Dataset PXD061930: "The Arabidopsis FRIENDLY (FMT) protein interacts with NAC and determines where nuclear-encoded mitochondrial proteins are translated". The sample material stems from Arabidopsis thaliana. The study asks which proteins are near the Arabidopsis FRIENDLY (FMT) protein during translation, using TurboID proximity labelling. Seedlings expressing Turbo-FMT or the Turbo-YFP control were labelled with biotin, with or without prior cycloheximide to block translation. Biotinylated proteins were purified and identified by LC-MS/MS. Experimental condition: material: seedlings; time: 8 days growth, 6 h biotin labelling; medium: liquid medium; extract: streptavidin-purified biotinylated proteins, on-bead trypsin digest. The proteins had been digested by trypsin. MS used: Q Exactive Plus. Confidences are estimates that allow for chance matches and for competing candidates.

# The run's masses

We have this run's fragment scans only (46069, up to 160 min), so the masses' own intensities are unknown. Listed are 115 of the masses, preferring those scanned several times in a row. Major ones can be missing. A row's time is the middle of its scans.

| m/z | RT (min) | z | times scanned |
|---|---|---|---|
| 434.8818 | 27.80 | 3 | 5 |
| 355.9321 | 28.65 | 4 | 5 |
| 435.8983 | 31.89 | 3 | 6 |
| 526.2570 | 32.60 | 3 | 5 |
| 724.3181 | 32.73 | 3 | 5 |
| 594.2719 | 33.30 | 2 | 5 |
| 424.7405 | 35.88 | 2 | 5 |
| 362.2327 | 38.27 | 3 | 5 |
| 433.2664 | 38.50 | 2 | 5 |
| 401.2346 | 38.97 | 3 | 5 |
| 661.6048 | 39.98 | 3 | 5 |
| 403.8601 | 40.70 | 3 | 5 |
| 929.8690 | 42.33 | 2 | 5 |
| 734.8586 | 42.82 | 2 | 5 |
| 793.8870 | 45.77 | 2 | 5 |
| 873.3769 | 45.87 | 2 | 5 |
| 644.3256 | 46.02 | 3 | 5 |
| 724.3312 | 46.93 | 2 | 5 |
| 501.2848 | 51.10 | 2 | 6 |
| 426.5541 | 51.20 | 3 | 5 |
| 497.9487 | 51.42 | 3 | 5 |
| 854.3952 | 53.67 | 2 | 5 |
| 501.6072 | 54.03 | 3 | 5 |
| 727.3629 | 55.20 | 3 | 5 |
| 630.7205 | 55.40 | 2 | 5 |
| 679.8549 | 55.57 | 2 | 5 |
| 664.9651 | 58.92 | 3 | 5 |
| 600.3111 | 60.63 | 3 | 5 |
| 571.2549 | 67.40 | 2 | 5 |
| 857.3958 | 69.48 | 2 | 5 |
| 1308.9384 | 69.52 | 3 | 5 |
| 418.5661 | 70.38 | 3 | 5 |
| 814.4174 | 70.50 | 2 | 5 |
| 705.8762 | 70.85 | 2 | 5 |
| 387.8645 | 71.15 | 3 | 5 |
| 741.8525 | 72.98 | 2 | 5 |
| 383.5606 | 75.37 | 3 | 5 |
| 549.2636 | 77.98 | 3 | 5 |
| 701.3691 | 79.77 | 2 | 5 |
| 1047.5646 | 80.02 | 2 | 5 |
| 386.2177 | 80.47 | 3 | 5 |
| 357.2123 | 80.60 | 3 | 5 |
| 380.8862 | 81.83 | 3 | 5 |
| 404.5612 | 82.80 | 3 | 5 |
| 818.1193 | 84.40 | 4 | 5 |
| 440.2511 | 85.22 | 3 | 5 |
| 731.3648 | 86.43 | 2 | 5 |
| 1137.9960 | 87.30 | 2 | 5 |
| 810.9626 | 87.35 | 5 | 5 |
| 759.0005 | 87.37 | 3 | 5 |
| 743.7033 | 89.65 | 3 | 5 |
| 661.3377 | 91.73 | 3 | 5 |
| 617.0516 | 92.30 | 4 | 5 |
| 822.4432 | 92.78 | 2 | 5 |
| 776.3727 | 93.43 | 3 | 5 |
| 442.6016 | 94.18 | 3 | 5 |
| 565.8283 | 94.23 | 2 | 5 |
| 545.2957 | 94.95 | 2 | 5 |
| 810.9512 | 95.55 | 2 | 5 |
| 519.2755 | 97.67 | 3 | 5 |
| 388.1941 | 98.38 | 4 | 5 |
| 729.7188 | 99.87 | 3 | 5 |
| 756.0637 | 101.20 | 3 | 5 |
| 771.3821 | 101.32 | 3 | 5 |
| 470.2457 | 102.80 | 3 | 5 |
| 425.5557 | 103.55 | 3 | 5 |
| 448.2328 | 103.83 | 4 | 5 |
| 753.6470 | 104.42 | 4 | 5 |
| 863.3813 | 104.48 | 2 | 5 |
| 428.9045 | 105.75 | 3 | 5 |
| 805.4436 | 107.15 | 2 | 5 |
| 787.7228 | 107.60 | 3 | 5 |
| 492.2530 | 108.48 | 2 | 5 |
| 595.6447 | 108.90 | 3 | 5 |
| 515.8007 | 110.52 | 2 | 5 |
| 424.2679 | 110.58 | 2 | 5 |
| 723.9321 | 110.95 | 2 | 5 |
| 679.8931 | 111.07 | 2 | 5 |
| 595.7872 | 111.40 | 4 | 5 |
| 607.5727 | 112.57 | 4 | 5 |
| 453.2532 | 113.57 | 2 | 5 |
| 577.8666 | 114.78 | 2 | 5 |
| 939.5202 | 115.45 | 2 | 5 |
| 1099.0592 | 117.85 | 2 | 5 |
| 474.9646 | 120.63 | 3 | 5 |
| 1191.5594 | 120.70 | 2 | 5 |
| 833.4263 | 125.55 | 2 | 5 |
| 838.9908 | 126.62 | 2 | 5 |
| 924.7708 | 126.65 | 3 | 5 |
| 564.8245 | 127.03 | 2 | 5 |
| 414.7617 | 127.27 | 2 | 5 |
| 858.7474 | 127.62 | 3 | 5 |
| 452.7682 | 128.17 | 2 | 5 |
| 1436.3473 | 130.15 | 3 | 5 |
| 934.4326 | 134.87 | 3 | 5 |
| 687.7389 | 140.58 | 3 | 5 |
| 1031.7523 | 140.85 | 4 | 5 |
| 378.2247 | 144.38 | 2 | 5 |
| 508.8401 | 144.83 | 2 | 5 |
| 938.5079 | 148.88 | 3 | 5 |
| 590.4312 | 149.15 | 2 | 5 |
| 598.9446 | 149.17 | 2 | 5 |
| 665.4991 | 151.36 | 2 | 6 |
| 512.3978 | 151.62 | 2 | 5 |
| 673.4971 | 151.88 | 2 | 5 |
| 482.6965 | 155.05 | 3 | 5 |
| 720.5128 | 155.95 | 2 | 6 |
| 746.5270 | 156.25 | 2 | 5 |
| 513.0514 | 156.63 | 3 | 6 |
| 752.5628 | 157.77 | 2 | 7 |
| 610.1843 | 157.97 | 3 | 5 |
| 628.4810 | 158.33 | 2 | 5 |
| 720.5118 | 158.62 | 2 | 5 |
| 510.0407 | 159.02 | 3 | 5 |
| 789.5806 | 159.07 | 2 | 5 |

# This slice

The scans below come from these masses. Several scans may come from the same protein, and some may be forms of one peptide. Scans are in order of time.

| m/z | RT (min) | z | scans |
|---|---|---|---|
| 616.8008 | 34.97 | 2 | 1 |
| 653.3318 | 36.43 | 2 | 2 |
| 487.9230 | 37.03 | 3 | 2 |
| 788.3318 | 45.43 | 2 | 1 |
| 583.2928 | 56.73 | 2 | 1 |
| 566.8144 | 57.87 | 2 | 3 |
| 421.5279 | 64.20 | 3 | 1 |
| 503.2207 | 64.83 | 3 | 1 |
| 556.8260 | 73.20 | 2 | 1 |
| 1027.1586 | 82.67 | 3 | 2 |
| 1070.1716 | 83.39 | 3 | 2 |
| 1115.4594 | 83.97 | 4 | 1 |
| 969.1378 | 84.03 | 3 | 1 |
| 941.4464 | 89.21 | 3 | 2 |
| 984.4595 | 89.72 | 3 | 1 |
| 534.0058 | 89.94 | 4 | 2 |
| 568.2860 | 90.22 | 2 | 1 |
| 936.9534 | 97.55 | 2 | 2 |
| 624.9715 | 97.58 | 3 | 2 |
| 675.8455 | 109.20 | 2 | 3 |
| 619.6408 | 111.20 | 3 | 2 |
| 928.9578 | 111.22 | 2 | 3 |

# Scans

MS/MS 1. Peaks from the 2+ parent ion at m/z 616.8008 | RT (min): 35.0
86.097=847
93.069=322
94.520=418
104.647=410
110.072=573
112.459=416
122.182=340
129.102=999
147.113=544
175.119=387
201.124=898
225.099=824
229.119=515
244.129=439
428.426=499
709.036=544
Assignments: no ion series assigned
Best candidate: unidentified

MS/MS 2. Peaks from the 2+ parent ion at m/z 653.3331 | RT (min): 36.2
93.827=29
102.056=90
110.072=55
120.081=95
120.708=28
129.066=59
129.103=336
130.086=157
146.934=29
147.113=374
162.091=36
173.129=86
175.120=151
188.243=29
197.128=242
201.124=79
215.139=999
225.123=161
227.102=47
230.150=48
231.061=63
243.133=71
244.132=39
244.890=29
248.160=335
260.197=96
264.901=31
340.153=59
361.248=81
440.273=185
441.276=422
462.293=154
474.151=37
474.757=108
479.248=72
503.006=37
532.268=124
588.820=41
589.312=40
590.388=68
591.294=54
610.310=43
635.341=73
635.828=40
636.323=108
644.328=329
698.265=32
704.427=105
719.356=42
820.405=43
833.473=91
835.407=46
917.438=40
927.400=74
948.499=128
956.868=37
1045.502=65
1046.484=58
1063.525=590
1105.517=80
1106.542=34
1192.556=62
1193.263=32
Assignments: 147.113 [y1], 248.160 [y2], 361.248 [y3], 462.293 [y4], 590.388 [y5], 704.427 [y6], 833.473 [y7], 948.499 [y8], 474.757 [y8^2], 1063.525 [y9], 532.268 [y9^2], 243.133 [b2], 129.103 [y1-18], 130.086 [y1-17], 230.150 [y2-18], 225.123 [b2-18], 340.153 [b3-18], 698.265 [b6-18], 927.400 [b8-18], 102.056 [a1], 215.139 [a2], 644.328 [precursor-18^2], 231.061 [int DD]
Best candidate: EIDDENKTLTK (confidence 99%)
From: AT4G23670 protein (At4g23670, Q9SUR0)

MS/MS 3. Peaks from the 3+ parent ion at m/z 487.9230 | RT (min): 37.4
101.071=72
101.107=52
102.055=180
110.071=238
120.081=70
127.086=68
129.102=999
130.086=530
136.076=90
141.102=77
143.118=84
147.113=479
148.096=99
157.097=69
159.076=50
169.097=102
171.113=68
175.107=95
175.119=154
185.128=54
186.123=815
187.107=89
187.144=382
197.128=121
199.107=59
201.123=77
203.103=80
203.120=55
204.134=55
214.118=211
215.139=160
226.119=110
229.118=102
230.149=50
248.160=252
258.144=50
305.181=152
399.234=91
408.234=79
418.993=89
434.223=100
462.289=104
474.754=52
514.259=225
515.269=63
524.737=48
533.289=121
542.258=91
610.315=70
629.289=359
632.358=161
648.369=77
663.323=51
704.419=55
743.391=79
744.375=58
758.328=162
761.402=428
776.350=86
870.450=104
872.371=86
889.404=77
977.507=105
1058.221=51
Against scan 2, this peptide measures about 156.10 Da heavier. The peaks in common include that scan's y1, y2, y4, y6 and y8^2. Shifted by that mass: that scan's b2 to 399.234 (b3 here).
Assignments: 147.113 [y1], 248.160 [y2], 462.289 [y4], 704.419 [y6], 474.754 [y8^2], 399.234 [b3], 514.259 [b4], 629.289 [b5], 758.328 [b6], 872.371 [b7], 129.102 [y1-18], 130.086 [y1-17], 230.149 [y2-18], 408.234 [y7-18^2], 542.258 [b9-18^2], 101.107 [K immonium], 102.055 [E immonium]
Best candidate: REIDDENKTLTK (confidence 99%)
From: AT4G23670 protein (At4g23670, Q9SUR0)

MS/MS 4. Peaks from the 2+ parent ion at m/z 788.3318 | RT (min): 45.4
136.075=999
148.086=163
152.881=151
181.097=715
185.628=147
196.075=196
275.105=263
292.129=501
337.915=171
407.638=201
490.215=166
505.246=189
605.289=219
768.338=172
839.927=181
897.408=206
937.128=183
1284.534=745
Assignments: 605.289 [y6], 1284.534 [y12], 292.129 [b2], 275.105 [b2-17], 136.075 [Y immonium]
Best candidate: YQANSDEYTANDGK (confidence 90%)
From: Type IV inositol polyphosphate 5-phosphatase 3 (IP5P3, Q8H0Z6)

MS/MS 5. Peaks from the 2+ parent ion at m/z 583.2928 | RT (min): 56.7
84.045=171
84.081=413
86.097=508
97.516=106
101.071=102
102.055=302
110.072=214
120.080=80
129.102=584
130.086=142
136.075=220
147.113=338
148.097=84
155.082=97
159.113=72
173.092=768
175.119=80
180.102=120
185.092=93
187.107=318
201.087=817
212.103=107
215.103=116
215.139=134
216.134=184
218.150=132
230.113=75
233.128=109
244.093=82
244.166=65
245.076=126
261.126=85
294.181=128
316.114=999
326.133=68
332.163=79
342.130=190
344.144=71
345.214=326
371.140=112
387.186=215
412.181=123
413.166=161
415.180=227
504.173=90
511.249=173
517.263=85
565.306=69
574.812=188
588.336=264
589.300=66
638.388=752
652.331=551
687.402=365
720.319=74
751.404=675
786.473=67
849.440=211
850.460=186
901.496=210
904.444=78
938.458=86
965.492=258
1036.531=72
Assignments: 147.113 [y1], 218.150 [y2], 565.306 [y5], 652.331 [y6], 751.404 [y7], 850.460 [y8], 965.492 [y9], 201.087 [b2], 316.114 [b3], 415.180 [b4], 129.102 [y1-18], 130.086 [y1-17], 588.336 [y6-64], 687.402 [y7-64], 786.473 [y8-64], 901.496 [y9-64], 173.092 [a2], 387.186 [a4], 159.113 [int VS-28], 187.107 [int VS], 215.103 [int DV], 245.076 [int ED], 261.126 [int M(ox)L], 326.133 [int EDV-18], 332.163 [int M(ox)LA], 344.144 [int EDV], 84.045 [E-18 immonium], 84.081 [K-17 immonium], 86.097 [L/I immonium], 102.055 [E immonium]
Best candidate: AEDVVSSM(ox)LAK (confidence 99%)
From: Binding partner of ACD11 1 (BPA1, Q9LFD5)

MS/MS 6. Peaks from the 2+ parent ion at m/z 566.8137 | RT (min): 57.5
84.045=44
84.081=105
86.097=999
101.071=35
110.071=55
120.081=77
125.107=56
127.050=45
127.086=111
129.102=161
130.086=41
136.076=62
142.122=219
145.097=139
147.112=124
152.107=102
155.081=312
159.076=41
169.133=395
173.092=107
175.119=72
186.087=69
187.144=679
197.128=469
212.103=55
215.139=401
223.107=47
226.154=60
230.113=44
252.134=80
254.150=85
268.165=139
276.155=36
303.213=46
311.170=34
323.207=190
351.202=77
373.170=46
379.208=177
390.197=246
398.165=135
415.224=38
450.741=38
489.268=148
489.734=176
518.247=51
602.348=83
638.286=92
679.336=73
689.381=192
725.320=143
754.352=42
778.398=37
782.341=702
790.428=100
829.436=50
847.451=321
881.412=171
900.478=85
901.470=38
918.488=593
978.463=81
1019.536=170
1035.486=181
Assignments: 147.112 [y1], 276.155 [y2], 390.197 [y3], 489.268 [y4], 602.348 [y5], 689.381 [y6], 790.428 [y7], 847.451 [y8], 918.488 [y9], 1019.536 [y10], 215.139 [b2], 129.102 [y1-18], 130.086 [y1-17], 373.170 [y3-17], 829.436 [y8-18], 415.224 [y8-18^2], 900.478 [y9-18], 450.741 [y9-18^2], 197.128 [b2-18], 268.165 [b3-18], 187.144 [a2], 145.097 [int TA-28], 155.081 [int TA-18], 159.076 [int GT], 173.092 [int TA], 212.103 [int TAG-18], 230.113 [int TAG], 84.045 [E-18 immonium], 84.081 [K-17 immonium], 86.097 [L/I immonium]
Best candidate: LTAGTSLVNEK (confidence 99%)
From: Binding partner of ACD11 1 (BPA1, Q9LFD5)

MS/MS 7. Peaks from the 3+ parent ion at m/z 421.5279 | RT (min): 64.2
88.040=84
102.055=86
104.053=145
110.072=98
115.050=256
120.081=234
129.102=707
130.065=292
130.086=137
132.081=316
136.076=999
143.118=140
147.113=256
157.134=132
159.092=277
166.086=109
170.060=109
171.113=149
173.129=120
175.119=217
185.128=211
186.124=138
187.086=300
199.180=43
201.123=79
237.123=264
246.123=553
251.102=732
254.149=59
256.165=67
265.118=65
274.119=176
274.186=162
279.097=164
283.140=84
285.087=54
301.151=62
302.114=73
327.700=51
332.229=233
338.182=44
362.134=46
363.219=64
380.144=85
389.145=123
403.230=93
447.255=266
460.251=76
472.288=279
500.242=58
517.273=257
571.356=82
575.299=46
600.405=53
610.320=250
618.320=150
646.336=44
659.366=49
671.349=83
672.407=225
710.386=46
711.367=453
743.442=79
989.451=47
Assignments: 147.113 [y1], 332.229 [y3], 447.255 [y4], 610.320 [y5], 711.367 [y6], 989.451 [y8], 274.119 [b2], 389.145 [b3], 129.102 [y1-18], 130.086 [y1-17], 246.123 [a2], 301.151 [int DGK], 362.134 [int DYT-18], 380.144 [int DYT], 88.040 [D immonium], 136.076 [Y immonium], 159.092 [W immonium]
Best candidate: SWDYTYDGKK (confidence 99%)
From: AT4G23670 protein (At4g23670, Q9SUR0)

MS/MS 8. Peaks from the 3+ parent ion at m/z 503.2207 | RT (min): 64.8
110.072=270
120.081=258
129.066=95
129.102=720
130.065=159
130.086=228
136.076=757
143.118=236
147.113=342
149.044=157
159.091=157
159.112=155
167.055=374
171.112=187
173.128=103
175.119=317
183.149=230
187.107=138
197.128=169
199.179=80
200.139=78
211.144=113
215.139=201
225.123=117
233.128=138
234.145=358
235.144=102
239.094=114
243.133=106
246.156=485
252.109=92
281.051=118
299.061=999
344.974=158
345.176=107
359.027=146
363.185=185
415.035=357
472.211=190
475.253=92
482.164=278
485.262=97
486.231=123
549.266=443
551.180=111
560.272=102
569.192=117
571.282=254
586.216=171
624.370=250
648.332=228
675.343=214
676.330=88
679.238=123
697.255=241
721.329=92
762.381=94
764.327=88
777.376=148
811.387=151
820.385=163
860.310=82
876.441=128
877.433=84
Assignments: 147.113 [y1], 234.145 [y2], 363.185 [y3], 549.266 [y4], 648.332 [y5], 811.387 [y6], 252.109 [b2], 482.164 [b4], 569.192 [b5], 697.255 [b6], 860.310 [b7], 129.102 [y1-18], 130.086 [y1-17], 345.176 [y3-18], 551.180 [b5-18], 679.238 [b6-18], 110.072 [H immonium], 136.076 [Y immonium], 159.091 [W immonium]
Best candidate: HNDDSQYVWESK (confidence 99%)
From: Endoplasmin homolog (HSP90-7, Q9STX5)

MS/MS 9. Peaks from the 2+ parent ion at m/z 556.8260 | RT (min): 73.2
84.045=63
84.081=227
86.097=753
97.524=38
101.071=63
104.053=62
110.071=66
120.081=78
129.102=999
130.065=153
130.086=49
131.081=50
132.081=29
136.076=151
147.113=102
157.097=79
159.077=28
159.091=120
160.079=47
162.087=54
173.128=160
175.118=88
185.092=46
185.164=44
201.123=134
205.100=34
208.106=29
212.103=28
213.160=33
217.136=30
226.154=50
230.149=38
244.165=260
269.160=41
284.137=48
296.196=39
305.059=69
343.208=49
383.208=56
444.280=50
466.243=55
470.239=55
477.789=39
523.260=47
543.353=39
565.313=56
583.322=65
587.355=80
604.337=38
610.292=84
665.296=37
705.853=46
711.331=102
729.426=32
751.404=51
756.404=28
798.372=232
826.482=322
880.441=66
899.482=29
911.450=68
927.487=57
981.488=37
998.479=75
Assignments: 147.113 [y1], 244.165 [y2], 444.280 [y4], 543.353 [y5], 729.426 [y6], 826.482 [y7], 477.789 [y8^2], 159.077 [b2], 756.404 [b7], 129.102 [y1-18], 130.086 [y1-17], 226.154 [y2-18], 269.160 [b3-18], 131.081 [a2], 383.208 [int PWV], 470.239 [int PWVS], 583.322 [int PWVSL], 84.081 [K-17 immonium], 86.097 [L/I immonium], 159.091 [W immonium]
Best candidate: GTKPWVSLPK (confidence 99%)
From: Small ribosomal subunit protein eS4z (RPS4A, Q93VH9) (or a close relative)
Apparently also in the isolation window: ISISTSGGSFR, 2+, precursor 556.29. Ions: 175.118 [y1], 201.123 [b2], 466.243 [y4], 523.260 [y5], 610.292 [y6], 798.372 [y8]

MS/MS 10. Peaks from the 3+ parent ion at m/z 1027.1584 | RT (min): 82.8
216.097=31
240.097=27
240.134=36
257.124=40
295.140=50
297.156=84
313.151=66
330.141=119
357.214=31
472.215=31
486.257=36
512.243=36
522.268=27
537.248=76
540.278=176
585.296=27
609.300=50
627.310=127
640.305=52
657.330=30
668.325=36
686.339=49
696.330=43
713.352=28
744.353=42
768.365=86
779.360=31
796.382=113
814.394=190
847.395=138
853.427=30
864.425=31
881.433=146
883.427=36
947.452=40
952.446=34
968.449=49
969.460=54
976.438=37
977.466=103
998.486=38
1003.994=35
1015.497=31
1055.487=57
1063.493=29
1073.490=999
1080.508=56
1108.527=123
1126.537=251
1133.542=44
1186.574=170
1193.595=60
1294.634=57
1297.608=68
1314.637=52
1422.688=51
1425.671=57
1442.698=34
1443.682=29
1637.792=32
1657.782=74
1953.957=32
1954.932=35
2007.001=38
Assignments: 330.141 [y3], 540.278 [y5], 627.310 [y6], 847.395 [y8], 976.438 [y9], 1073.490 [y10], 537.248 [y10^2], 1186.574 [y11], 1314.637 [y12], 1442.698 [y13], 1657.782 [y15], 977.466 [y18^2], 1133.542 [y21^2], 1297.608 [y24^2], 357.214 [b3], 486.257 [b4], 686.339 [b6], 814.394 [b7], 998.486 [b9], 1126.537 [b10], 1294.634 [b12], 1422.688 [b13], 1637.792 [b15], 883.427 [b16^2], 947.452 [b17^2], 1003.994 [b18^2], 522.268 [y5-18], 609.300 [y6-18], 1055.487 [y10-18], 1425.671 [y13-17], 240.134 [b2-18], 668.325 [b6-18], 796.382 [b7-18], 1108.527 [b10-18], 216.097 [int SQ], 257.124 [int QQ], 295.140 [int QPS-18], 297.156 [int QPA], 313.151 [int QPS], 472.215 [int QSQQ], 512.243 [int PAQSQ], 640.305 [int PAQSQQ]
Best candidate: EKVEAEQPSQPAQSQQQLPEGYSPIHSS (confidence 99%)
From: Binding partner of ACD11 1 (BPA1, Q9LFD5)

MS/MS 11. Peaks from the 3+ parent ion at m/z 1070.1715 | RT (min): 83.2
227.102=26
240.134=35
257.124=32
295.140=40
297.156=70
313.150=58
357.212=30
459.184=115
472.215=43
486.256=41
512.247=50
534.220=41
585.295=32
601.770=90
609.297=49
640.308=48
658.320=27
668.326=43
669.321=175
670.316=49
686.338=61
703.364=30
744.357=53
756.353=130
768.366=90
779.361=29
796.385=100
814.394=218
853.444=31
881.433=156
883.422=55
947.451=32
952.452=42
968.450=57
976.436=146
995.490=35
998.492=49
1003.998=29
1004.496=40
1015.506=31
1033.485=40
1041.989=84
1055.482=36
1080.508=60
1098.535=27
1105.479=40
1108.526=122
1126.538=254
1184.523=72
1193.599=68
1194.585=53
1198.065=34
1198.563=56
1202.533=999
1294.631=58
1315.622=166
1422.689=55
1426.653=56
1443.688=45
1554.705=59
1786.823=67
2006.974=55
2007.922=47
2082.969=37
Against scan 10, this peptide measures about 129.04 Da heavier. The peaks in common include scan 10's b6, b7, b10, b12, b13, b16^2, b17^2 and b18^2. Shifted by that mass: that scan's y3 to 459.184 (y4 here), y5 to 669.321 (y6 here), y6 to 756.353 (y7 here), y8 to 976.436 (y9 here), y9 to 1105.479 (y10 here).
Assignments: 459.184 [y4], 669.321 [y6], 756.353 [y7], 976.436 [y9], 1105.479 [y10], 1202.533 [y11], 601.770 [y11^2], 1315.622 [y12], 1443.688 [y13], 1786.823 [y16], 2082.969 [y19], 1041.989 [y19^2], 1198.065 [y22^2], 1426.653 [y26^2], 357.212 [b3], 486.256 [b4], 686.338 [b6], 814.394 [b7], 1126.538 [b10], 1294.631 [b12], 1422.689 [b13], 883.422 [b16^2], 947.451 [b17^2], 2006.974 [b18], 1003.998 [b18^2], 1184.523 [y11-18], 1554.705 [y14-17], 1033.485 [y19-17^2], 240.134 [b2-18], 668.326 [b6-18], 796.385 [b7-18], 1108.526 [b10-18], 227.102 [int PE], 257.124 [int QQ], 295.140 [int QPS-18], 297.156 [int QPA], 313.150 [int QPS], 472.215 [int QSQQ], 512.247 [int PAQSQ], 534.220 [int PEGYS], 609.297 [int PSQPAQ], 640.308 [int PAQSQQ], 1004.496 [b18^2 13C], 1198.563 [y22^2 13C]
Best candidate: EKVEAEQPSQPAQSQQQLPEGYSPIHSSE (confidence 99%)
From: Binding partner of ACD11 1 (BPA1, Q9LFD5)

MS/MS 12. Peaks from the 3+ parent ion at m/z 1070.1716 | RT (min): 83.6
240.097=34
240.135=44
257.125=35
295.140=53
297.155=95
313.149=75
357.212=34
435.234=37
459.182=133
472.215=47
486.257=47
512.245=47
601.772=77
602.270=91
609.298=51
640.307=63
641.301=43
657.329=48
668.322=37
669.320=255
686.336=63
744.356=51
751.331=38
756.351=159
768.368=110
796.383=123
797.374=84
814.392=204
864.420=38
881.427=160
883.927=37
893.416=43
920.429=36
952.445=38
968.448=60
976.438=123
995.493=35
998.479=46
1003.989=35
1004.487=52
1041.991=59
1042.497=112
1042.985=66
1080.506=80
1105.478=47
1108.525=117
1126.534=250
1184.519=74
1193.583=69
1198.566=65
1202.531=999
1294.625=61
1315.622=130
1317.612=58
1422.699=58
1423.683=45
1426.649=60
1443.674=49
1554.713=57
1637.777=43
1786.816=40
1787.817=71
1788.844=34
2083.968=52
Same precursor as scan 11 and at about the same time. Recurring here: scan 11's y10, y11, y11^2, y12, y13, y16, y19^2 and y26^2.
Assignments: 459.182 [y4], 669.320 [y6], 756.351 [y7], 976.438 [y9], 1105.478 [y10], 1202.531 [y11], 601.772 [y11^2], 1315.622 [y12], 1443.674 [y13], 1786.816 [y16], 1041.991 [y19^2], 1426.649 [y26^2], 357.212 [b3], 486.257 [b4], 686.336 [b6], 814.392 [b7], 998.479 [b9], 1126.534 [b10], 1294.625 [b12], 1637.777 [b15], 1003.989 [b18^2], 1184.519 [y11-18], 1554.713 [y14-17], 1317.612 [y24-18^2], 240.135 [b2-18], 668.322 [b6-18], 796.383 [b7-18], 797.374 [b7-17], 1108.525 [b10-18], 257.125 [int QQ], 295.140 [int QPS-18], 297.155 [int QPA], 313.149 [int QPS], 435.234 [int SPIH], 472.215 [int QSQQ], 512.245 [int PAQSQ], 609.298 [int PSQPAQ], 640.307 [int PAQSQQ], 602.270 [y11^2 13C], 1004.487 [b18^2 13C], 1042.497 [y19^2 13C], 1787.817 [y16 13C]
Best candidate: EKVEAEQPSQPAQSQQQLPEGYSPIHSSE (confidence 99%)
From: Binding partner of ACD11 1 (BPA1, Q9LFD5)

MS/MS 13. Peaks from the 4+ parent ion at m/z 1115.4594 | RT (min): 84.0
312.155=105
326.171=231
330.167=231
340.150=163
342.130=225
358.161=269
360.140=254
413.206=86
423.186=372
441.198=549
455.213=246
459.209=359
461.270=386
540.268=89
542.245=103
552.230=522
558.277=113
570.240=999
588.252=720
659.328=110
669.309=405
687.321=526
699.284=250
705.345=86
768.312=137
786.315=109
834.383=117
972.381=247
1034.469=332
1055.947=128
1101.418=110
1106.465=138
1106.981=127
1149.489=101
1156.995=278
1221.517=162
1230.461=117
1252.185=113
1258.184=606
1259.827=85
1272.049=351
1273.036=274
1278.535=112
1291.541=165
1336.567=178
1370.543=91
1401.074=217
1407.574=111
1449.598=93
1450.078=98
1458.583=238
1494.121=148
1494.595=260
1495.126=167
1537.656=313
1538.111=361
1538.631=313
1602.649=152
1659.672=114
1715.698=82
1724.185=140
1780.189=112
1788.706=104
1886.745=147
Assignments: 461.270 [y4], 705.345 [y6], 834.383 [y7], 1034.469 [y9], 1149.489 [y10], 1278.535 [y11], 1407.574 [y12], 1055.947 [y18^2], 1106.465 [y19^2], 1156.995 [y20^2], 1221.517 [y21^2], 1272.049 [y22^2], 1336.567 [y23^2], 1401.074 [y24^2], 1458.583 [y25^2], 1494.121 [y26^2], 1537.656 [y27^2], 1659.672 [y29^2], 1724.185 [y30^2], 1788.706 [y31^2], 1886.745 [y33^2], 1258.184 [y33^3], 358.161 [b3], 459.209 [b4], 588.252 [b5], 687.321 [b6], 558.277 [y5-18], 1449.598 [y25-18^2], 1450.078 [y25-17^2], 1715.698 [y30-17^2], 1780.189 [y31-17^2], 340.150 [b3-18], 441.198 [b4-18], 570.240 [b5-18], 669.309 [b6-18], 330.167 [a3], 659.328 [a6], 326.171 [int EVP], 342.130 [int ETE-18], 360.140 [int ETE], 455.213 [int PVEE], 699.284 [int PVEEDE]
Best candidate: EVETEVPVEEDESADEETETTSTEEEKEEDAEEEDGEKK (confidence 99%)
From: Endoplasmin homolog (HSP90-7, Q9STX5)

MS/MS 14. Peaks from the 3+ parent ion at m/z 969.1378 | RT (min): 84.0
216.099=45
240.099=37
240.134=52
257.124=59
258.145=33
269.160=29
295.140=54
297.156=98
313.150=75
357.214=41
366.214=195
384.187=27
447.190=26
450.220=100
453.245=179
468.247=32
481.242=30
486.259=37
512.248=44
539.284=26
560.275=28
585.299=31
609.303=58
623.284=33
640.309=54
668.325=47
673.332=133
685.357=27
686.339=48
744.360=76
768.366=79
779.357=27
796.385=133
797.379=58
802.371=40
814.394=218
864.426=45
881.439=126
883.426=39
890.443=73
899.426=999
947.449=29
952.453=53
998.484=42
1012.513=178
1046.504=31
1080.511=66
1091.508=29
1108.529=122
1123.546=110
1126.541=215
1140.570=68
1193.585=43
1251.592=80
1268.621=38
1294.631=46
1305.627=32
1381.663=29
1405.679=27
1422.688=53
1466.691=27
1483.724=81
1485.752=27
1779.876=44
Relative to scan 10, the neutral mass is about 174.06 Da lighter. Recurring here: scan 10's b6, b7, b9, b10, b12, b13, b16^2 and b17^2. Shifted by that mass: that scan's y5 to 366.214 (y3 here), y6 to 453.245 (y4 here), y8 to 673.332 (y6 here), y9 to 802.371 (y7 here), y10 to 899.426 (y8 here).
Assignments: 269.160 [y2], 366.214 [y3], 453.245 [y4], 673.332 [y6], 802.371 [y7], 899.426 [y8], 450.220 [y8^2], 1012.513 [y9], 1140.570 [y10], 1268.621 [y11], 1483.724 [y13], 1779.876 [y16], 890.443 [y16^2], 1046.504 [y19^2], 258.145 [b2], 357.214 [b3], 486.259 [b4], 686.339 [b6], 814.394 [b7], 998.484 [b9], 1126.541 [b10], 1294.631 [b12], 1422.688 [b13], 883.426 [b16^2], 947.449 [b17^2], 1123.546 [y10-17], 1251.592 [y11-17], 1466.691 [y13-17], 881.439 [y16-18^2], 240.134 [b2-18], 468.247 [b4-18], 539.284 [b5-18], 668.325 [b6-18], 796.385 [b7-18], 797.379 [b7-17], 1108.529 [b10-18], 1405.679 [b13-17], 216.099 [int SQ], 257.124 [int QQ], 295.140 [int QPS-18], 297.156 [int QPA], 313.150 [int QPS], 384.187 [int SQPA], 447.190 [int PEGY], 481.242 [int PSQPA], 512.248 [int PAQSQ], 609.303 [int PSQPAQ], 640.309 [int PAQSQQ]
Best candidate: EKVEAEQPSQPAQSQQQLPEGYSPIH (confidence 99%)
From: Binding partner of ACD11 1 (BPA1, Q9LFD5)

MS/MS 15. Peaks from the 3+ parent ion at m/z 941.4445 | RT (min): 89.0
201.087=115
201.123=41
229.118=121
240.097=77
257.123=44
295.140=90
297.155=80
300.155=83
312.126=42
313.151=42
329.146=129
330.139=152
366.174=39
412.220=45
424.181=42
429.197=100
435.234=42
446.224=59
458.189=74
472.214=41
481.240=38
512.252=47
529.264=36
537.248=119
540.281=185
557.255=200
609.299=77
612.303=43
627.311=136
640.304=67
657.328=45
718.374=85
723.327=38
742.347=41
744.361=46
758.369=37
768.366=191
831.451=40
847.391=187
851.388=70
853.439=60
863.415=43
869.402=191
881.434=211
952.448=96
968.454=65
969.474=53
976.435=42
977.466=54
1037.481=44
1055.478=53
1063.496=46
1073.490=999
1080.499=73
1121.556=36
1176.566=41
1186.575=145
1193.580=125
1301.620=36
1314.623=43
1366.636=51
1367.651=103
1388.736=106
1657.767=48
Against scan 10, this peptide measures about 257.14 Da lighter. The peaks in common include that scan's y8, y9, y10, y10^2, y11, y12, y15 and y18^2. Moved by the same mass: that scan's b4 to 229.118 (b2 here), b6 to 429.197 (b4 here), b7 to 557.255 (b5 here), b10 to 869.402 (b8 here), b12 to 1037.481 (b10 here).
Assignments: 330.139 [y3], 540.281 [y5], 627.311 [y6], 847.391 [y8], 976.435 [y9], 1073.490 [y10], 537.248 [y10^2], 1186.575 [y11], 1314.623 [y12], 1657.767 [y15], 977.466 [y18^2], 229.118 [b2], 300.155 [b3], 429.197 [b4], 557.255 [b5], 869.402 [b8], 1037.481 [b10], 312.126 [y3-18], 609.299 [y6-18], 1055.478 [y10-18], 968.454 [y18-18^2], 723.327 [b7-18], 851.388 [b8-18], 201.123 [a2], 529.264 [a5], 201.087 [int EA], 257.123 [int QQ], 295.140 [int QPS-18], 297.155 [int QPA], 313.151 [int QPS], 329.146 [int AEQ], 435.234 [int SPIH], 458.189 [int EAEQ], 472.214 [int QSQQ], 481.240 [int PSQPA], 640.304 [int PAQSQQ]
Best candidate: VEAEQPSQPAQSQQQLPEGYSPIHSS (confidence 99%)
From: Binding partner of ACD11 1 (BPA1, Q9LFD5)

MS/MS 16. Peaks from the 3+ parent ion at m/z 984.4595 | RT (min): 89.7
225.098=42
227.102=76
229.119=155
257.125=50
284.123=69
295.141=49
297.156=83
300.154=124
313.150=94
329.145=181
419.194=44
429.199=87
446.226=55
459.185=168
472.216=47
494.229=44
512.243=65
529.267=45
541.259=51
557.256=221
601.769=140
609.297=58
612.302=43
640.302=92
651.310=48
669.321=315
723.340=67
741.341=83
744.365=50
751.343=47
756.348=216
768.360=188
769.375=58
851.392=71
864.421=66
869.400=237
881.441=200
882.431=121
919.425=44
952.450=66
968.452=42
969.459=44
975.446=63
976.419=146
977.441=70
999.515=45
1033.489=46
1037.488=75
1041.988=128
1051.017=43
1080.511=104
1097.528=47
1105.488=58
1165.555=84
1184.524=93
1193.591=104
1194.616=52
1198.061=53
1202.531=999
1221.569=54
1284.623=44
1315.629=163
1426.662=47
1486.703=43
Relative to scan 15, this peptide measures about 129.05 Da heavier. Recurring here: that scan's b2, b3, b4, b5, b8 and b10. Shifted by that mass: that scan's y3 to 459.185 (y4 here), y5 to 669.321 (y6 here), y6 to 756.348 (y7 here), y9 to 1105.488 (y10 here), y10 to 1202.531 (y11 here).
Assignments: 459.185 [y4], 669.321 [y6], 756.348 [y7], 919.425 [y8], 1105.488 [y10], 1202.531 [y11], 601.769 [y11^2], 1315.629 [y12], 1041.988 [y19^2], 1198.061 [y22^2], 1426.662 [y26^2], 229.119 [b2], 300.154 [b3], 429.199 [b4], 557.256 [b5], 741.341 [b7], 869.400 [b8], 1037.488 [b10], 1165.555 [b11], 651.310 [y6-18], 1184.524 [y11-18], 1033.489 [y19-17^2], 723.340 [b7-18], 851.392 [b8-18], 225.098 [int HS], 227.102 [int PE], 257.125 [int QQ], 284.123 [int PEG], 295.141 [int QPS-18], 297.156 [int QPA], 313.150 [int QPS], 329.145 [int AEQ], 472.216 [int QSQQ], 512.243 [int PAQSQ], 609.297 [int PSQPAQ], 640.302 [int PAQSQQ]
Best candidate: VEAEQPSQPAQSQQQLPEGYSPIHSSE (confidence 99%)
From: Binding partner of ACD11 1 (BPA1, Q9LFD5)

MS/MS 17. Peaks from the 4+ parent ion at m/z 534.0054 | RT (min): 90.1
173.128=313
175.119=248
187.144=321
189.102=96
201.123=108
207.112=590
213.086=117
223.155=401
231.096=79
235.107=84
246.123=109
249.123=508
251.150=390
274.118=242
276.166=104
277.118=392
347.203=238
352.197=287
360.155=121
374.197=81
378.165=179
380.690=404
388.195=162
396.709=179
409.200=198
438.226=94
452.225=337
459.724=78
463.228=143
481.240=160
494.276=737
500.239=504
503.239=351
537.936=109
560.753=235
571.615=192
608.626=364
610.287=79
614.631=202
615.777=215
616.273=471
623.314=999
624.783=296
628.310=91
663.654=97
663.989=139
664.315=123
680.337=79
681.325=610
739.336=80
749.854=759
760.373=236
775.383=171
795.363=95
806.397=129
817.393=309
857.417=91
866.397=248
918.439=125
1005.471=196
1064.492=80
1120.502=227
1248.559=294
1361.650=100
Assignments: 175.119 [y1], 276.166 [y2], 347.203 [y3], 494.276 [y4], 623.314 [y5], 760.373 [y6], 380.690 [y6^2], 817.393 [y7], 409.200 [y7^2], 918.439 [y8], 459.724 [y8^2], 1005.471 [y9], 503.239 [y9^2], 1120.502 [y10], 560.753 [y10^2], 1248.559 [y11], 624.783 [y11^2], 1361.650 [y12], 681.325 [y12^2], 749.854 [y13^2], 500.239 [y13^3], 806.397 [y14^2], 537.936 [y14^3], 571.615 [y15^3], 614.631 [y16^3], 663.654 [y17^3], 615.777 [y11-18^2], 616.273 [y11-17^2], 274.118 [b3-18], 207.112 [int SF-28], 213.086 [int ET-18], 223.155 [int IH-28], 231.096 [int ET], 235.107 [int SF], 249.123 [int FE-28], 251.150 [int IH], 277.118 [int FE], 352.197 [int TIH], 360.155 [int FET-18], 378.165 [int FET], 481.240 [int ETIH], 663.989 [y17^3 13C]
Best candidate: GSFETIHIQDSTGHEFATR (confidence 99%)
From: Small ribosomal subunit protein eS4z (RPS4A, Q93VH9) (or a close relative)

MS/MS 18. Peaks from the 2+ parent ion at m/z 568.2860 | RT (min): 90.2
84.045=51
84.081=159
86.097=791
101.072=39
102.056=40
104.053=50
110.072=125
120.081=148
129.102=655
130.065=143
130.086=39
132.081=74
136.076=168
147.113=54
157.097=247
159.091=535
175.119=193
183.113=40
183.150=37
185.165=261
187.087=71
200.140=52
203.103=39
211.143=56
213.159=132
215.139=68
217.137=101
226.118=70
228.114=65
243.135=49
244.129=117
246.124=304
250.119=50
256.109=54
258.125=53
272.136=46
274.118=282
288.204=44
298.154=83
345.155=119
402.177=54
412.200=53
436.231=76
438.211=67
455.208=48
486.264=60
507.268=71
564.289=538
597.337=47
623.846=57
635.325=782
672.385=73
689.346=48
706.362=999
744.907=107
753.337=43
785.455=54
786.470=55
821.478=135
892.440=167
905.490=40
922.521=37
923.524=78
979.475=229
Assignments: 175.119 [y1], 436.231 [y3], 507.268 [y4], 564.289 [y5], 635.325 [y6], 706.362 [y7], 892.440 [y8], 979.475 [y9], 157.097 [b2], 244.129 [b3], 272.136 [y2-17], 438.211 [y8-17^2], 226.118 [b3-18], 412.200 [b4-18], 129.102 [a2], 246.124 [int SW-28], 256.109 [int SW-18], 258.125 [int WA], 274.118 [int SW], 345.155 [int SWA], 120.081 [F immonium], 159.091 [W immonium]
Best candidate: GVSWAAGAFNR (confidence 99%)
From: Binding partner of ACD11 1 (BPA1, Q9LFD5)

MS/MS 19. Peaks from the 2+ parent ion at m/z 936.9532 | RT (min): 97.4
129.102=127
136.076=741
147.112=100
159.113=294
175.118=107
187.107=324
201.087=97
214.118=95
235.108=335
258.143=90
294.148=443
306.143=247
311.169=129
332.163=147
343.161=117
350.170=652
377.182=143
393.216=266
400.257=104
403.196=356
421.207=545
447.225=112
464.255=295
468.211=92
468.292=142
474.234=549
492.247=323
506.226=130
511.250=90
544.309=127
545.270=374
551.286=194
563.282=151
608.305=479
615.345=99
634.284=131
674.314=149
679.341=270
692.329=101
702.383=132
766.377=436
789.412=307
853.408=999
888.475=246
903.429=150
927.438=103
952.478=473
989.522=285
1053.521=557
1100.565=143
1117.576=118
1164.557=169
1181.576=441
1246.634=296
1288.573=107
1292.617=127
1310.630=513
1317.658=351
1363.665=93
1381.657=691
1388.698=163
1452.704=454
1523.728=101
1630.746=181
Assignments: 147.112 [y1], 294.148 [y2], 393.216 [y3], 464.255 [y4], 551.286 [y5], 608.305 [y6], 679.341 [y7], 766.377 [y8], 853.408 [y9], 952.478 [y10], 1053.521 [y11], 1181.576 [y12], 1310.630 [y13], 1381.657 [y14], 1452.704 [y15], 1523.728 [y16], 187.107 [b2], 350.170 [b3], 421.207 [b4], 492.247 [b5], 563.282 [b6], 692.329 [b7], 129.102 [y1-18], 400.257 [y4-64], 447.225 [y4-17], 544.309 [y6-64], 615.345 [y7-64], 789.412 [y9-64], 888.475 [y10-64], 989.522 [y11-64], 1117.576 [y12-64], 1164.557 [y12-17], 1246.634 [y13-64], 1292.617 [y13-18], 1317.658 [y14-64], 1363.665 [y14-18], 1388.698 [y15-64], 332.163 [b3-18], 403.196 [b4-18], 474.234 [b5-18], 545.270 [b6-18], 674.314 [b7-18], 903.429 [b9-18], 159.113 [a2], 201.087 [int AE], 214.118 [int AAA], 235.108 [int YA], 258.143 [int SAV], 306.143 [int YAA], 343.161 [int AAAE], 377.182 [int YAAA], 136.076 [Y immonium]
Best candidate: SVYAAAEQTVSSAGSAVM(ox)K (confidence 99%)
From: Binding partner of ACD11 1 (BPA1, Q9LFD5)

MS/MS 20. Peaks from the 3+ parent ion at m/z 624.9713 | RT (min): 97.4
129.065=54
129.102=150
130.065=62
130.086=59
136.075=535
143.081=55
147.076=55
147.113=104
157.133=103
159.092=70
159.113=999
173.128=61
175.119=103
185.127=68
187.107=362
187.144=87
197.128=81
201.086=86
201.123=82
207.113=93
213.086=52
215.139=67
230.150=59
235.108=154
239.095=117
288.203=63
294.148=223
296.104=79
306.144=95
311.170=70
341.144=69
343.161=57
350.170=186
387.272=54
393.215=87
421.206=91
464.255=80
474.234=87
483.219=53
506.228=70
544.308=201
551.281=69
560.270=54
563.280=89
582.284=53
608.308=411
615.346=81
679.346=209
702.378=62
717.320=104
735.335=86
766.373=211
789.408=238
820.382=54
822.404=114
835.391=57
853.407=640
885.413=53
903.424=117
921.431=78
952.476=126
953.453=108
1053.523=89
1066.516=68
The same neutral mass as scan 19, in a different charge state and at about the same time. Recurring here: that scan's y4, y5, y6, y7, y8, y9, y10 and y11.
Assignments: 147.113 [y1], 294.148 [y2], 393.215 [y3], 464.255 [y4], 551.281 [y5], 608.308 [y6], 679.346 [y7], 766.373 [y8], 853.407 [y9], 952.476 [y10], 1053.523 [y11], 187.107 [b2], 350.170 [b3], 421.206 [b4], 563.280 [b6], 820.382 [b8], 921.431 [b9], 129.102 [y1-18], 130.086 [y1-17], 230.150 [y2-64], 544.308 [y6-64], 615.346 [y7-64], 702.378 [y8-64], 789.408 [y9-64], 835.391 [y9-18], 582.284 [y12-18^2], 474.234 [b5-18], 903.424 [b9-18], 159.113 [a2], 129.065 [int AG], 143.081 [int AA], 173.128 [int TV-28], 201.086 [int AE], 201.123 [int TV], 207.113 [int YA-28], 235.108 [int YA], 306.144 [int YAA], 343.161 [int AAAE], 136.075 [Y immonium]
Best candidate: SVYAAAEQTVSSAGSAVM(ox)K (confidence 99%)
From: Binding partner of ACD11 1 (BPA1, Q9LFD5)

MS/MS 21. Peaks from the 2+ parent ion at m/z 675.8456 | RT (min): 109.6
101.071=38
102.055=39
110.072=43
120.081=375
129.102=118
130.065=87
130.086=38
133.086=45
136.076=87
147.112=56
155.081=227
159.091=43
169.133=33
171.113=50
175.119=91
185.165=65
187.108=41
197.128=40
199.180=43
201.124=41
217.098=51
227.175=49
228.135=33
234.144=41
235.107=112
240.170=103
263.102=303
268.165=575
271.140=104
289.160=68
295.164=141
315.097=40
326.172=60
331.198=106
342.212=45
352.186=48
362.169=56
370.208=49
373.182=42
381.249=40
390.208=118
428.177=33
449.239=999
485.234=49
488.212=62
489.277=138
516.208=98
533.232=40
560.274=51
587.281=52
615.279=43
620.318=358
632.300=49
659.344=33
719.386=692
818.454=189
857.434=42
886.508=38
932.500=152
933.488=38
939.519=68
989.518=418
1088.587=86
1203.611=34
Assignments: 175.119 [y1], 289.160 [y3], 390.208 [y4], 489.277 [y5], 620.318 [y6], 719.386 [y7], 818.454 [y8], 932.500 [y9], 989.518 [y10], 1088.587 [y11], 1203.611 [y12], 263.102 [b2], 362.169 [b3], 533.232 [b5], 632.300 [b6], 373.182 [y4-17], 516.208 [b5-17], 615.279 [b6-17], 235.107 [a2], 201.124 [int VT], 271.140 [int VGN], 370.208 [int VGNV], 120.081 [F immonium]
Best candidate: FDVGNVVMVTGGR (confidence 99%)
From: Small ribosomal subunit protein eS4z (RPS4A, Q93VH9) (or a close relative)

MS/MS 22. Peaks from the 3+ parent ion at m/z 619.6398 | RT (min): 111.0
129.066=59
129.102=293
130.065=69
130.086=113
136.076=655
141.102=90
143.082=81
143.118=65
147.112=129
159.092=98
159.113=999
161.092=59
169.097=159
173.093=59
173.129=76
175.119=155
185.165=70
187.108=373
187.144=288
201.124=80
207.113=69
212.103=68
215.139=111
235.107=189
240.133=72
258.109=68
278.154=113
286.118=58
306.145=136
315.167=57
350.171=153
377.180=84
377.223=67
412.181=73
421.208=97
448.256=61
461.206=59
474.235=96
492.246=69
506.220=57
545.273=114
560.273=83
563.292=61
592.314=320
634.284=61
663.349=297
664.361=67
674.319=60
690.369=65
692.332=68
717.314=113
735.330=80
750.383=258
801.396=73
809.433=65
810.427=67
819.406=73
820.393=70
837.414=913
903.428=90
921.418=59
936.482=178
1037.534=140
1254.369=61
Compared with scan 19, the neutral mass is about 15.99 Da lighter. The peaks in common include that scan's b2, b3, b4, b5, b7 and y1. Shifted by that mass: that scan's y2 to 278.154, y3 to 377.223, y4 to 448.256, y6 to 592.314, y7 to 663.349.
Assignments: 147.112 [y1], 278.154 [y2], 377.223 [y3], 448.256 [y4], 592.314 [y6], 663.349 [y7], 750.383 [y8], 837.414 [y9], 936.482 [y10], 1037.534 [y11], 187.108 [b2], 350.171 [b3], 421.208 [b4], 492.246 [b5], 692.332 [b7], 820.393 [b8], 129.102 [y1-18], 130.086 [y1-17], 819.406 [y9-18], 169.097 [b2-18], 474.235 [b5-18], 545.273 [b6-18], 674.319 [b7-18], 903.428 [b9-18], 159.113 [a2], 129.066 [int AG], 143.082 [int AA], 173.129 [int TV-28], 201.124 [int TV], 207.113 [int YA-28], 235.107 [int YA], 258.109 [int EQ], 306.145 [int YAA], 315.167 [int GSAV], 377.180 [int YAAA], 136.076 [Y immonium]
Best candidate: SVYAAAEQTVSSAGSAVMK (confidence 99%)
From: Binding partner of ACD11 1 (BPA1, Q9LFD5)

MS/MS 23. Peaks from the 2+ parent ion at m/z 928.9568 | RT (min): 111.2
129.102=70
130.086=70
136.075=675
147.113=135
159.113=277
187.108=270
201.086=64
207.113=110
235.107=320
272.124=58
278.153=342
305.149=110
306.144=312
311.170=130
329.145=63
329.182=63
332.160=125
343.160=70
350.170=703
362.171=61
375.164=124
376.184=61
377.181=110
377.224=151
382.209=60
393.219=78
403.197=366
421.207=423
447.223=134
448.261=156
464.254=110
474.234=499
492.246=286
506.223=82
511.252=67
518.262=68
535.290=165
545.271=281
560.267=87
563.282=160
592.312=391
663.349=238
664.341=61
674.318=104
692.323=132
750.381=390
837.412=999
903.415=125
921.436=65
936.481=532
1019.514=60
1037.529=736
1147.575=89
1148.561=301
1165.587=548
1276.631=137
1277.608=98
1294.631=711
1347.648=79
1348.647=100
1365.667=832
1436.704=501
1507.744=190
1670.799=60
The same neutral mass as scan 22, at another charge and at about the same time. The peaks in common include scan 22's y3, y4, y6, y7, y8, y9, y10 and y11.
Assignments: 147.113 [y1], 278.153 [y2], 377.224 [y3], 448.261 [y4], 535.290 [y5], 592.312 [y6], 663.349 [y7], 750.381 [y8], 837.412 [y9], 936.481 [y10], 1037.529 [y11], 1165.587 [y12], 1294.631 [y13], 1365.667 [y14], 1436.704 [y15], 1507.744 [y16], 1670.799 [y17], 187.108 [b2], 350.170 [b3], 421.207 [b4], 492.246 [b5], 563.282 [b6], 692.323 [b7], 921.436 [b9], 129.102 [y1-18], 130.086 [y1-17], 518.262 [y5-17], 1019.514 [y11-18], 1147.575 [y12-18], 1148.561 [y12-17], 1277.608 [y13-17], 1347.648 [y14-18], 1348.647 [y14-17], 332.160 [b3-18], 403.197 [b4-18], 474.234 [b5-18], 545.271 [b6-18], 674.318 [b7-18], 903.415 [b9-18], 159.113 [a2], 201.086 [int AE], 207.113 [int YA-28], 235.107 [int YA], 272.124 [int AAE], 306.144 [int YAA], 311.170 [int QTV-18], 329.145 [int AEQ], 329.182 [int QTV], 343.160 [int AAAE], 377.181 [int YAAA], 136.075 [Y immonium]
Best candidate: SVYAAAEQTVSSAGSAVMK (confidence 99%)
From: Binding partner of ACD11 1 (BPA1, Q9LFD5)

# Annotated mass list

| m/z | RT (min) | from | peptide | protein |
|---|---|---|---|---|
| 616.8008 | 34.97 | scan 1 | unknown | - |
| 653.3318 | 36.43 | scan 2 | EIDDENKTLTK | AT4G23670 protein (Q9SUR0) |
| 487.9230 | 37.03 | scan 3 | REIDDENKTLTK | AT4G23670 protein (Q9SUR0) |
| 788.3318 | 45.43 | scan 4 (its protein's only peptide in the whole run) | YQANSDEYTANDGK | IP5P3 (rests on one peptide) |
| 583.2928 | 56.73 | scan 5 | AEDVVSSM(ox)LAK | BPA1 |
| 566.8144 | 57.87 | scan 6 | LTAGTSLVNEK | BPA1 |
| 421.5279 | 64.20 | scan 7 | SWDYTYDGKK | AT4G23670 protein (Q9SUR0) |
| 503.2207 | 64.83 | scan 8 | HNDDSQYVWESK | HSP90-7 |
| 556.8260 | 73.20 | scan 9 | GTKPWVSLPK | RPS4A (or a close relative) |
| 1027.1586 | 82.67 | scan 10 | EKVEAEQPSQPAQSQQQLPEGYSPIHSS | BPA1 |
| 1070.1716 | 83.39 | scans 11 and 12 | EKVEAEQPSQPAQSQQQLPEGYSPIHSSE | BPA1 |
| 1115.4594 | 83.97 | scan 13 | EVETEVPVEEDESADEETETTSTEEEKEEDAEEEDGEKK | HSP90-7 |
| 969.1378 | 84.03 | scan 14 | EKVEAEQPSQPAQSQQQLPEGYSPIH | BPA1 |
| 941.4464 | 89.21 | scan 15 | VEAEQPSQPAQSQQQLPEGYSPIHSS | BPA1 |
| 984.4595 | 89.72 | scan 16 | VEAEQPSQPAQSQQQLPEGYSPIHSSE | BPA1 |
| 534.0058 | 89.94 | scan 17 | GSFETIHIQDSTGHEFATR | RPS4A (or a close relative) |
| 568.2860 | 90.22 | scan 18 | GVSWAAGAFNR | BPA1 |
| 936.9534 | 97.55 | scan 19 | SVYAAAEQTVSSAGSAVM(ox)K | BPA1 |
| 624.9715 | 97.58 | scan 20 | SVYAAAEQTVSSAGSAVM(ox)K | BPA1 |
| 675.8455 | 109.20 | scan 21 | FDVGNVVMVTGGR | RPS4A (or a close relative) |
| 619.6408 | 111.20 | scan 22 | SVYAAAEQTVSSAGSAVMK | BPA1 |
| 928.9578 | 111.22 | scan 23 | SVYAAAEQTVSSAGSAVMK | BPA1 |

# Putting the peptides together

- Scans 2, 3 and 7: 3 peptides of AT4G23670 protein (At4g23670, Q9SUR0). These scans cover residues 57-66 and 73-84 of its 151 residues.
- Scans 5, 6, 10, 11, 12, 14, 15, 16, 18, 19, 20, 22 and 23: 9 peptides of Binding partner of ACD11 1 (BPA1, Q9LFD5). These scans cover residues 100-110, 152-162, 178-196, 203-213 and 227-255 of its 259 residues.
- Scans 8 and 13: 2 peptides of Endoplasmin homolog (HSP90-7, Q9STX5). These scans cover residues 215-226 and 287-325 of its 823 residues.
- Scans 9, 17 and 21: 3 peptides of Small ribosomal subunit protein eS4z (RPS4A, Q93VH9). These scans cover residues 175-187, 203-221 and 231-240 of its 261 residues. Each could also come from a close relative.